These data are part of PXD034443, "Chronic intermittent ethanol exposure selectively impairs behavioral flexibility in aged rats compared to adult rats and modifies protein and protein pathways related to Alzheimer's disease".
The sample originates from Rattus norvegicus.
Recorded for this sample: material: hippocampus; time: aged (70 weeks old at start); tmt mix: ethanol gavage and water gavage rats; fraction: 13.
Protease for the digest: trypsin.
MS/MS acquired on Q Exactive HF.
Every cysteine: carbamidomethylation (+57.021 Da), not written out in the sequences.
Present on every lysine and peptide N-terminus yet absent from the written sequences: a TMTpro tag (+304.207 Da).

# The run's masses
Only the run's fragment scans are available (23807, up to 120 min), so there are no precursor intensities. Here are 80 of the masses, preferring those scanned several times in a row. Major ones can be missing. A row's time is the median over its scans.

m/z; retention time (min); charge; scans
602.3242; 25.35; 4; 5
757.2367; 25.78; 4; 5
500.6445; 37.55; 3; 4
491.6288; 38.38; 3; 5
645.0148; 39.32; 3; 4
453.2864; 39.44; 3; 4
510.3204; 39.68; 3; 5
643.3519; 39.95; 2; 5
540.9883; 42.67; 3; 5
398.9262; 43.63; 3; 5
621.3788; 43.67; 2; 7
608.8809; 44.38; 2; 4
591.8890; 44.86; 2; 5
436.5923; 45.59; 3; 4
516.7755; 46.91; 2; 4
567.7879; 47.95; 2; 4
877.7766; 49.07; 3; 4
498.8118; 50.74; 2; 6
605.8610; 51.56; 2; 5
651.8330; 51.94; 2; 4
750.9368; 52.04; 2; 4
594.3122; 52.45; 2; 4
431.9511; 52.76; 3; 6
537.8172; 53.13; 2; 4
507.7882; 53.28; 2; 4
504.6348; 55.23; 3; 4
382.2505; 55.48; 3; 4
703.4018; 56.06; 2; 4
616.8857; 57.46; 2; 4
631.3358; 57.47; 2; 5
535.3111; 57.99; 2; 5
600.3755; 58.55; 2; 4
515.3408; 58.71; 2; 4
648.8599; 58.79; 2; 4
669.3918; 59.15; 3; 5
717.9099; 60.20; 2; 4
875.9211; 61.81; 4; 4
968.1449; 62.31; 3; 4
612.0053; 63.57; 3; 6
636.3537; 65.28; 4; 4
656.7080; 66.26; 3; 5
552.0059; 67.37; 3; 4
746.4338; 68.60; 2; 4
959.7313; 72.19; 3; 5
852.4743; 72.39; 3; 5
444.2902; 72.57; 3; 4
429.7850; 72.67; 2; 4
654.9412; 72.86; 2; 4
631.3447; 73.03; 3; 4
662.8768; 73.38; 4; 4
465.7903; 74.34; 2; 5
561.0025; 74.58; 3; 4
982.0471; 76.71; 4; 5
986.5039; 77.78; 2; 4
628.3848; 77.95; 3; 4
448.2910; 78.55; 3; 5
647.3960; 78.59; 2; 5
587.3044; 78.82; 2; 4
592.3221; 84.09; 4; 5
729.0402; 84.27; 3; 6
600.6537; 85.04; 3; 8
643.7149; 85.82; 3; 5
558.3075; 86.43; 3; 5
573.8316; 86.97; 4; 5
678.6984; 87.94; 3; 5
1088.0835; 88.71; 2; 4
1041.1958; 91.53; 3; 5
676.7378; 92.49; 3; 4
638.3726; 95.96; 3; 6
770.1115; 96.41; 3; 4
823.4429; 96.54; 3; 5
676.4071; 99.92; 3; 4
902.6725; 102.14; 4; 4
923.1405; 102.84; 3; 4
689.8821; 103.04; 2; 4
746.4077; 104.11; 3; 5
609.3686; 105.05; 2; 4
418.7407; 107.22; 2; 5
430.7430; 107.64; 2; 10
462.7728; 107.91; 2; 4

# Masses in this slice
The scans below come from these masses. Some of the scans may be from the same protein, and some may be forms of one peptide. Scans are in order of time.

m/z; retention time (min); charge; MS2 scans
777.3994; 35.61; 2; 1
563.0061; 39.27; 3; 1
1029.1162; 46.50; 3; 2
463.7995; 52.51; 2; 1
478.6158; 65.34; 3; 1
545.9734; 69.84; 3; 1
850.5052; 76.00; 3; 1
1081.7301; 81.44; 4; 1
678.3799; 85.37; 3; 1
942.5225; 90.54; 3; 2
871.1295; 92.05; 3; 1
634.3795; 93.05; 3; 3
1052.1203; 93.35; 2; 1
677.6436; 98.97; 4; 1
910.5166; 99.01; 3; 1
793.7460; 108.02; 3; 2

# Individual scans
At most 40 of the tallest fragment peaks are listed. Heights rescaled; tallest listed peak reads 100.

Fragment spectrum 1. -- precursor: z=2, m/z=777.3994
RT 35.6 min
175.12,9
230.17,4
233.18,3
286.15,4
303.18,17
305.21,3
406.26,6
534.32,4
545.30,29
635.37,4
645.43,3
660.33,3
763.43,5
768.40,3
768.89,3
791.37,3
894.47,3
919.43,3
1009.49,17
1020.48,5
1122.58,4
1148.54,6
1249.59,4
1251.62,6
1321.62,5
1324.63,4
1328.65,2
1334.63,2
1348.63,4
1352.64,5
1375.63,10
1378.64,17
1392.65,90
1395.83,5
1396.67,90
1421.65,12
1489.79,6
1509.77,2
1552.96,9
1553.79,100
Peak identities: y1 at 175.12; y2 at 303.18; y4 at 545.30; y5 at 660.33; y6 at 791.37; y7 at 919.43; y8 at 1020.48; y9 at 1148.54; b1 at 406.26; b2 at 534.32; b3 at 635.37; b4 at 763.43; b5 at 894.47; b6 at 1009.49; b7 at 1122.58; b8 at 1251.62; y2-NH3 at 286.15; prec-H2O++ at 768.40; prec-NH3++ at 768.89; prec at 1553.79; tag ion at 305.21
Putative IDs:
- TQTQMDLEQR | secure
Source protein: Phosphatidylinositol transfer protein, membrane-associated 2 (Pitpnm2, A0A8I6AUE0)

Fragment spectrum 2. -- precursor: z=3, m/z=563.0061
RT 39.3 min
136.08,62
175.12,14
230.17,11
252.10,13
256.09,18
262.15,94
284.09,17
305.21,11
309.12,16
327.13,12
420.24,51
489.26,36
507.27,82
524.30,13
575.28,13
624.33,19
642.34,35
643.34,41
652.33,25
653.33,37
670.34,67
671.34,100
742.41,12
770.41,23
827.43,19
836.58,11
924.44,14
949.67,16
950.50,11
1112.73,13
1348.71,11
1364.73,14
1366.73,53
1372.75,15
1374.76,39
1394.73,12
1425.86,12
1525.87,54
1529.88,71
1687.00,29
Peak identities: y1 at 175.12; y2 at 262.15; y5 at 575.28; y8 at 950.50; b2 at 836.58; b3 at 949.67; b4 at 1112.73; b7 at 1425.86; prec at 1687.00; imm Y at 136.08; tag ion at 305.21
Putative IDs:
- KVIYPTDSR | secure
Source protein: Choline transporter-like protein (Slc44a2, A0A8L2QQY0)

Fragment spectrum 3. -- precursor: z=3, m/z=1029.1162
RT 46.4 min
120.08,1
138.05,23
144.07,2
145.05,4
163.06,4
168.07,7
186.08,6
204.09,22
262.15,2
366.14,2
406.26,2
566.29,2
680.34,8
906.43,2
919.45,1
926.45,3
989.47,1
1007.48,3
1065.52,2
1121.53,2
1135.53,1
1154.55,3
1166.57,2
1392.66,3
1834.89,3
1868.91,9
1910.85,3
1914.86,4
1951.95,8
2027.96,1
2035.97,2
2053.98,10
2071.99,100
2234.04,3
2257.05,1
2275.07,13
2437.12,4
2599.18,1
Peak identities: y2 at 262.15; b1 at 406.26; b2 at 566.29; b3 at 680.34; b5 at 906.43; b6 at 1007.48; b7 at 1154.55; b6-H2O at 989.47; HexNAc fragment oxonium at 138.05; HexNAc fragment oxonium at 144.07; HexNAc-2H2O oxonium at 168.07; HexNAc-H2O oxonium at 186.08; HexNAc oxonium at 204.09; HexHexNAc oxonium at 366.14; Y0 at 1868.91; Y1 at 2071.99; Y2 at 2275.07; Y3 at 2437.12; Y4 at 2599.18; imm F at 120.08
Putative IDs:
- TCNPETFPLN[Glycan:HexNAc2Hex5]ESR | probable
Source protein: Choline transporter-like protein (Slc44a2, A0A8L2QQY0)

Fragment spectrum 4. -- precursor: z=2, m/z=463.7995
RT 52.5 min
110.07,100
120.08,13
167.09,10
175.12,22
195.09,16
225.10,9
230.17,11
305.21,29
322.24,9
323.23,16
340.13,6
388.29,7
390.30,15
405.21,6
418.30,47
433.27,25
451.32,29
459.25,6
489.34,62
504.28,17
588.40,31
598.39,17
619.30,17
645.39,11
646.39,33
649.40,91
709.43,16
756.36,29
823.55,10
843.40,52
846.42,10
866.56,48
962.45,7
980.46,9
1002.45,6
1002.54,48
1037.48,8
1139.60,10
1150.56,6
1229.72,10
Peak identities: none made
Putative IDs: not identified

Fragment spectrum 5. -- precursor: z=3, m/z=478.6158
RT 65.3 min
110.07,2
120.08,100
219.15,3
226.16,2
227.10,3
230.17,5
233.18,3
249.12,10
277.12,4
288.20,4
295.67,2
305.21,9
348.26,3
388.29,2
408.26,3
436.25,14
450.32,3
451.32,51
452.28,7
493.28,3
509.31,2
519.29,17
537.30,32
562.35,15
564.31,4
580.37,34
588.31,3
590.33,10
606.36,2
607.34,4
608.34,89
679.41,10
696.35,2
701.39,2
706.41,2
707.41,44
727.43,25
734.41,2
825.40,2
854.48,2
Peak identities: y1 at 451.32; y1++ at 226.16; y2 at 580.37; y3 at 727.43; b1 at 436.25; b2 at 537.30; b3 at 608.34; b4 at 707.41; b5 at 854.48; y2-H2O at 562.35; b2-H2O at 519.29; b3-H2O at 590.33; a1 at 408.26; a2 at 509.31; a4 at 679.41; internal FE-CO at 249.12; internal FE at 277.12; imm F at 120.08; tag ion at 305.21
Putative IDs:
- MTAVFEK | secure
Source protein: Protein phosphatase 1 regulatory subunit 21 (Ppp1r21, F1LYZ8)

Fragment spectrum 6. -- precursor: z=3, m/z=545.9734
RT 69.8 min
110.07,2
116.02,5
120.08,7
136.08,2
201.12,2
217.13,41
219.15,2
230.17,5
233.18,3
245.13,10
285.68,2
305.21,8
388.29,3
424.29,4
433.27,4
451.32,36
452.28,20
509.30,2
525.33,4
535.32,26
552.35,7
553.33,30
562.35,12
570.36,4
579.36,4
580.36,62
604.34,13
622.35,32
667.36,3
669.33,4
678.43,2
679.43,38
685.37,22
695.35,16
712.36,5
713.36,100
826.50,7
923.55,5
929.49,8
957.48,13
Peak identities: y1 at 451.32; y2 at 580.36; y3 at 679.43; y4 at 826.50; y5 at 923.55; b1 at 452.28; b2 at 553.33; b3 at 713.36; b5 at 957.48; y2-H2O at 562.35; b2-H2O at 535.32; b3-H2O at 695.35; a1 at 424.29; a2 at 525.33; a3 at 685.37; a5 at 929.49; internal PF-CO at 217.13; internal PF at 245.13; imm F at 120.08; tag ion at 305.21
Putative IDs:
- FTCPFVEK | secure
Source protein: Phosphatidylinositol transfer protein, membrane-associated 2 (Pitpnm2, A0A8I6AUE0)

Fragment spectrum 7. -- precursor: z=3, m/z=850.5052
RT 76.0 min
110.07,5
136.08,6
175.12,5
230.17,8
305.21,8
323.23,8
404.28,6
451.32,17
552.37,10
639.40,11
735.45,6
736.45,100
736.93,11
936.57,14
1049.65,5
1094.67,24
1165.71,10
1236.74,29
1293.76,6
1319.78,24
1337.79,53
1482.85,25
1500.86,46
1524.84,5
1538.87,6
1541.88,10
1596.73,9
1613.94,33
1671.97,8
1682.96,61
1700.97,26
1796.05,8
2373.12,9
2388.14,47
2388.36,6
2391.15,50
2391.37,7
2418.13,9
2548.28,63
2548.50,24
Peak identities: y1 at 451.32; y2 at 552.37; y3 at 639.40; y4 at 736.45; y6 at 936.57; y7 at 1049.65; b4 at 1094.67; b5 at 1165.71; b6 at 1236.74; b7 at 1337.79; b8 at 1500.86; b9 at 1613.94; b10 at 1700.97; b7-H2O at 1319.78; b8-H2O at 1482.85; b10-H2O at 1682.96; b11-H2O at 1796.05; imm Y at 136.08; tag ion at 305.21
Putative IDs:
- KLEDAATYLSLPSTK | secure
Source protein: Dedicator of cyto-kinesis 1 (Dock1, A0ABK0LYE1)

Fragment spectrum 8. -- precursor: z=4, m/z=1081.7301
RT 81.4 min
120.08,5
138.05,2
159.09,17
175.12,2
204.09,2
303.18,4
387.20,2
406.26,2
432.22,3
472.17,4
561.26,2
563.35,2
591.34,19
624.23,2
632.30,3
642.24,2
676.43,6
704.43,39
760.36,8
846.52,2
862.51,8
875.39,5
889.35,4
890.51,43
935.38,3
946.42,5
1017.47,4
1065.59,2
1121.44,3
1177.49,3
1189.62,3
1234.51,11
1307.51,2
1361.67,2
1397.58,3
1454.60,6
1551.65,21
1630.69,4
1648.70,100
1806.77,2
Peak identities: y1 at 175.12; y2 at 303.18; y3 at 432.22; y4 at 561.26; y5 at 632.30; y6 at 760.36; y7 at 875.39; y8 at 946.42; y9 at 1017.47; y10 at 1177.49; y11 at 1234.51; y12 at 1397.58; y13 at 1454.60; y14 at 1551.65; y15 at 1648.70; y17 at 1806.77; b1 at 406.26; b3 at 591.34; b4 at 704.43; b5 at 890.51; b8 at 1189.62; b10 at 1361.67; y15-H2O at 1630.69; a3 at 563.35; a4 at 676.43; a5 at 862.51; internal PSDGD at 472.17; imm F at 120.08; imm W at 159.09
Putative IDs:
- TGQIWPSDGDSTFQGEADSSFGTPPGYGCAADQAEEQR | secure
Source protein: Breakpoint cluster region protein (Bcr, F1LXF1)

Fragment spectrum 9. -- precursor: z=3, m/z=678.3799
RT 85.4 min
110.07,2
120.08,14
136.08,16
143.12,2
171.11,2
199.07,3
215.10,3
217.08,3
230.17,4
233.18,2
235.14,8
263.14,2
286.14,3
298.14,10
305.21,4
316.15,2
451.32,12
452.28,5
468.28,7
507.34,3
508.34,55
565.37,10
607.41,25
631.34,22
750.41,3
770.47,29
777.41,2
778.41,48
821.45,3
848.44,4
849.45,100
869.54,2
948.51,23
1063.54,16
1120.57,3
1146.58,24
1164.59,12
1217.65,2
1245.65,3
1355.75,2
Peak identities: y1 at 451.32; y2 at 508.34; y3 at 607.41; y4 at 770.47; y5 at 869.54; b1 at 468.28; b2 at 631.34; b3 at 778.41; b4 at 849.45; b5 at 948.51; b6 at 1063.54; b7 at 1164.59; b7-H2O at 1146.58; b8-H2O at 1245.65; a3 at 750.41; a4 at 821.45; internal AV-CO at 143.12; internal AV at 171.11; internal DT-H2O at 199.07; internal VD at 215.10; internal DT at 217.08; internal VY-CO at 235.14; internal VY at 263.14; internal AVD at 286.14; internal VDT-H2O at 298.14; internal VDT at 316.15; imm F at 120.08; imm Y at 136.08; tag ion at 305.21
Putative IDs:
- YYFAVDTVYVGK | secure
Source protein: Protein YIF1B (Yif1b, Q6PEC3)

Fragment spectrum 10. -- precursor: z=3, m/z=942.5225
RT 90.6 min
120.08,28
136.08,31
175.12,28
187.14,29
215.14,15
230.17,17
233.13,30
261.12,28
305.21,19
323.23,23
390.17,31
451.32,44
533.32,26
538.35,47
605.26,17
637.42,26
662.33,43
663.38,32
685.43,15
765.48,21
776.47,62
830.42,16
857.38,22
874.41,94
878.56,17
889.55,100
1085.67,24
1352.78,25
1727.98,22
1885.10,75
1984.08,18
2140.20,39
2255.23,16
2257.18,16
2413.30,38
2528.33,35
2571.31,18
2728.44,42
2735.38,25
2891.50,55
Peak identities: y1 at 451.32; y2 at 538.35; y3 at 637.42; y4 at 765.48; y5 at 878.56; b3 at 663.38; b4 at 776.47; b5 at 889.55; b7 at 1085.67; imm Y at 136.08; tag ion at 305.21
Putative IDs:
- QVMIIPVGPACENYALQVSK | probable
Source protein: threonine--tRNA ligase (Tars3, A0A8I6AAW1)

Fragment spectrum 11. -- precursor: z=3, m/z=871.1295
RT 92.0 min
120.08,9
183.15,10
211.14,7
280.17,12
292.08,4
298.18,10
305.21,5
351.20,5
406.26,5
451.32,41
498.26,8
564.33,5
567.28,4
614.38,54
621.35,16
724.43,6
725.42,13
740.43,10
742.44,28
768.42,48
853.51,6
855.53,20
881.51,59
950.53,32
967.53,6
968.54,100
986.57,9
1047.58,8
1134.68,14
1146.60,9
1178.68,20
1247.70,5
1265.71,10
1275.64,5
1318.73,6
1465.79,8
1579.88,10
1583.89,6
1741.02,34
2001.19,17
Peak identities: y1 at 451.32; y2 at 614.38; y3 at 742.44; y4 at 855.53; y5 at 986.57; y6 at 1146.60; y7 at 1275.64; b1 at 406.26; b3 at 564.33; b4 at 621.35; b5 at 768.42; b6 at 881.51; b7 at 968.54; b9 at 1178.68; b10 at 1265.71; b12 at 1465.79; y3-H2O at 724.43; y3-NH3 at 725.42; b7-H2O at 950.53; b8-H2O at 1047.58; b10-H2O at 1247.70; b11-H2O at 1318.73; a5 at 740.43; a6 at 853.51; internal PL-CO at 183.15; internal PL at 211.14; internal ISP-H2O at 280.17; internal CM at 292.08; internal ISP at 298.18; internal PLSAE at 498.26; imm F at 120.08; tag ion at 305.21
Putative IDs:
- TASGFISPLSAECMLQYK | secure
Source protein: Protein phosphatase 1 regulatory subunit 21 (Ppp1r21, F1LYZ8)

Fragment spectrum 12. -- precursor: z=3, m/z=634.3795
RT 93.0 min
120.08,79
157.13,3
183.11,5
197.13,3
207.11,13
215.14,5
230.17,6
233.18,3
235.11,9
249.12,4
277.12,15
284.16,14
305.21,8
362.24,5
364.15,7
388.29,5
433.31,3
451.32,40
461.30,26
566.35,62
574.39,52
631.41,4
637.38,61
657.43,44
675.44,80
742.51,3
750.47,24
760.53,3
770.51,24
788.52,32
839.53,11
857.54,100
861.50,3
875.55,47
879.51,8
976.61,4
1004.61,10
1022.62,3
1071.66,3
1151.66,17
Peak identities: y1 at 451.32; y2 at 566.35; y3 at 637.38; y4 at 750.47; y5 at 879.51; b1 at 362.24; b2 at 461.30; b3 at 574.39; b4 at 675.44; b5 at 788.52; b6 at 875.55; b7 at 1022.62; b8 at 1151.66; y5-H2O at 861.50; b4-H2O at 657.43; b5-H2O at 770.51; b6-H2O at 857.54; b7-H2O at 1004.61; a2 at 433.31; a5 at 760.53; internal LT-H2O at 197.13; internal SF-CO at 207.11; internal LT at 215.14; internal SF at 235.11; internal FE-CO at 249.12; internal FE at 277.12; internal SFE at 364.15; imm F at 120.08; tag ion at 305.21
Putative IDs:
- GVLTLSFELADK | secure
Source protein: Phosphoglucomutase 2 (Pgm2, F7FLB2)

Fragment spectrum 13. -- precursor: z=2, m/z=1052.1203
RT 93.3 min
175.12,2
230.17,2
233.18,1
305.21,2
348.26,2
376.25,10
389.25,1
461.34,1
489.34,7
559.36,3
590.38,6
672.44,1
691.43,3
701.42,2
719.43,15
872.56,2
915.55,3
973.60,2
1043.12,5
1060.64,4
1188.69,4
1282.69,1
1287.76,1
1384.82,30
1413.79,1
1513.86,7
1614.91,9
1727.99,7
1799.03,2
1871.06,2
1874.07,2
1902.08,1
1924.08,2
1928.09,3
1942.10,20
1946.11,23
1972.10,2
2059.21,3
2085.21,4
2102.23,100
Peak identities: y1 at 175.12; y3 at 389.25; y5 at 559.36; y6 at 672.44; y8 at 872.56; y9 at 973.60; y10 at 1060.64; y11 at 1188.69; y12 at 1287.76; y13 at 1384.82; y14 at 1513.86; y15 at 1614.91; y16 at 1727.99; b1 at 376.25; b2 at 489.34; b3 at 590.38; b4 at 719.43; b6 at 915.55; b4-H2O at 701.42; b11-H2O at 1413.79; a1 at 348.26; a2 at 461.34; a4 at 691.43; prec-H2O++ at 1043.12; tag ion at 305.21
Putative IDs:
- ALTEPVQSTSLIGILTR | secure
Source protein: Protein phosphatase 1 regulatory subunit 21 (Ppp1r21, F1LYZ8)

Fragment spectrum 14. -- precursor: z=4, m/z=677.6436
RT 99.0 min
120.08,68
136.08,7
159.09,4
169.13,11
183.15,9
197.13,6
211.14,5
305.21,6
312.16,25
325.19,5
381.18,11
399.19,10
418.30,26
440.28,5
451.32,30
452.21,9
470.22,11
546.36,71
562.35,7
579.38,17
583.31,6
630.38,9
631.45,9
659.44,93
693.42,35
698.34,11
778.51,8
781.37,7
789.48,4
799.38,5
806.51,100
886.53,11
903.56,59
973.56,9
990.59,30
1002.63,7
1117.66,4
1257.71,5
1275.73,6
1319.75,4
Peak identities: y1 at 451.32; y2 at 579.38; y3 at 693.42; y6 at 990.59; y9 at 1319.75; b1 at 418.30; b2 at 546.36; b3 at 659.44; b4 at 806.51; b5 at 903.56; b6 at 1002.63; b7 at 1117.66; b9 at 1275.73; y2-NH3 at 562.35; y6-NH3 at 973.56; b4-NH3 at 789.48; b5-NH3 at 886.53; b9-H2O at 1257.71; a3 at 631.45; a4 at 778.51; internal PV-CO at 169.13; internal PL-CO at 183.15; internal PV at 197.13; internal PL at 211.14; internal PVD at 312.16; internal PLN at 325.19; internal PVDS at 399.19; internal PVDSA at 470.22; internal PVDSAI at 583.31; imm F at 120.08; tag ion at 305.21
Putative IDs:
- IQIFPVDSAIDTISPLNQK | secure
Source protein: Protein phosphatase 1 regulatory subunit 21 (Ppp1r21, F1LYZ8)

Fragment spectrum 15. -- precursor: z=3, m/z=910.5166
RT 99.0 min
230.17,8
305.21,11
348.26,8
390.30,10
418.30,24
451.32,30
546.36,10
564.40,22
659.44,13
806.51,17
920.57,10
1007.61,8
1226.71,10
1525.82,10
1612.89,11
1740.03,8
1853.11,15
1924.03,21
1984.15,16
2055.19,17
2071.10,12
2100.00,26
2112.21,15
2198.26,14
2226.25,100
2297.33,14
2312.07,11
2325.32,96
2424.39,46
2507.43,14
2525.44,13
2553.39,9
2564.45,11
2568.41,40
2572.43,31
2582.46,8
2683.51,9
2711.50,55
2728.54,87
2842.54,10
Peak identities: y1 at 451.32; y12 at 1612.89; y16 at 2071.10; b1 at 418.30; b2 at 546.36; b3 at 659.44; b4 at 806.51; b11 at 1525.82; b15 at 1924.03; a1 at 390.30; tag ion at 305.21
Putative IDs:
- IQIFPVDSAIDTISPLNQK, carrying a sodium ion in place of a proton (+21.982 Da) at an undetermined site | uncertain
Source protein: Protein phosphatase 1 regulatory subunit 21 (Ppp1r21, F1LYZ8), if the peptide is right

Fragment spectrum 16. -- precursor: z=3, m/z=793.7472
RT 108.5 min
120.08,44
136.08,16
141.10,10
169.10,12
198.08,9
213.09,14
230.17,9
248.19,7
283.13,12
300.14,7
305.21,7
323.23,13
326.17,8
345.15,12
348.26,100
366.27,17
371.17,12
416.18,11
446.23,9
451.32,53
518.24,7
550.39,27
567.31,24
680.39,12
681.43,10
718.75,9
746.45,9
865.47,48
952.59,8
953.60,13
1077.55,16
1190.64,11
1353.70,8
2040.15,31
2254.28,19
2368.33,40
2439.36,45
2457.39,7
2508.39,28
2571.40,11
Peak identities: y2 at 283.13; b2 at 567.31; b3 at 680.39; b5 at 865.47; b7 at 1077.55; b8 at 1190.64; b9 at 1353.70; internal PAM at 300.14; internal PDL at 326.17; internal PAMA at 371.17; internal PAMAF at 518.24; imm F at 120.08; imm Y at 136.08; tag ion at 305.21
Putative IDs:
- FDINAPDLYIPAMAFITY | probable
Source protein: Protein YIF1B (Yif1b, Q6PEC3)

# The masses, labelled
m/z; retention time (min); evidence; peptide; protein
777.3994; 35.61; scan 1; TQTQMDLEQR; Pitpnm2
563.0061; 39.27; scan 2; KVIYPTDSR; Slc44a2
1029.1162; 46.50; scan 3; TCNPETFPLN[Glycan:HexNAc2Hex5]ESR; Slc44a2
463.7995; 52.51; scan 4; no label; -
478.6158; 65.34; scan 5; MTAVFEK; Ppp1r21
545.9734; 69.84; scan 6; FTCPFVEK; Pitpnm2
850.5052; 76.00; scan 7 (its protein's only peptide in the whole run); KLEDAATYLSLPSTK; Dock1 (rests on one peptide)
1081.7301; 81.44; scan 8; TGQIWPSDGDSTFQGEADSSFGTPPGYGCAADQAEEQR; Bcr
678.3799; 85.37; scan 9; YYFAVDTVYVGK; Yif1b
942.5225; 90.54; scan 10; QVMIIPVGPACENYALQVSK; Tars3
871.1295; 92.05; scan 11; TASGFISPLSAECMLQYK; Ppp1r21
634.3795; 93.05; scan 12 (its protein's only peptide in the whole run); GVLTLSFELADK; Pgm2 (rests on one peptide)
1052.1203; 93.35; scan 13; ALTEPVQSTSLIGILTR; Ppp1r21
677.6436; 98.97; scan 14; IQIFPVDSAIDTISPLNQK; Ppp1r21
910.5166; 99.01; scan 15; IQIFPVDSAIDTISPLNQK, carrying a sodium ion in place of a proton (+21.982 Da) at an undetermined site (only a guess); Ppp1r21, if the peptide is right
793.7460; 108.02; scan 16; FDINAPDLYIPAMAFITY; Yif1b

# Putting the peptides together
- Scans 1 and 6: 2 peptides of Phosphatidylinositol transfer protein, membrane-associated 2 (Pitpnm2, A0A8I6AUE0). These scans cover residues 99-106 and 1347-1356 of its 1385 residues.
- Scans 2 and 3: 2 peptides of Choline transporter-like protein (Slc44a2, A0A8L2QQY0). These scans cover residues 62-70 and 407-419 of its 711 residues.
- Scans 5, 11, 13 and 14: 4 peptides of Protein phosphatase 1 regulatory subunit 21 (Ppp1r21, F1LYZ8). These scans cover residues 281-299, 391-397, 504-521 and 635-651 of its 780 residues. Scan 15 may belong here too.
- Scans 9 and 16: 2 peptides of Protein YIF1B (Yif1b, Q6PEC3). These scans cover residues 108-119 and 147-164 of its 259 residues.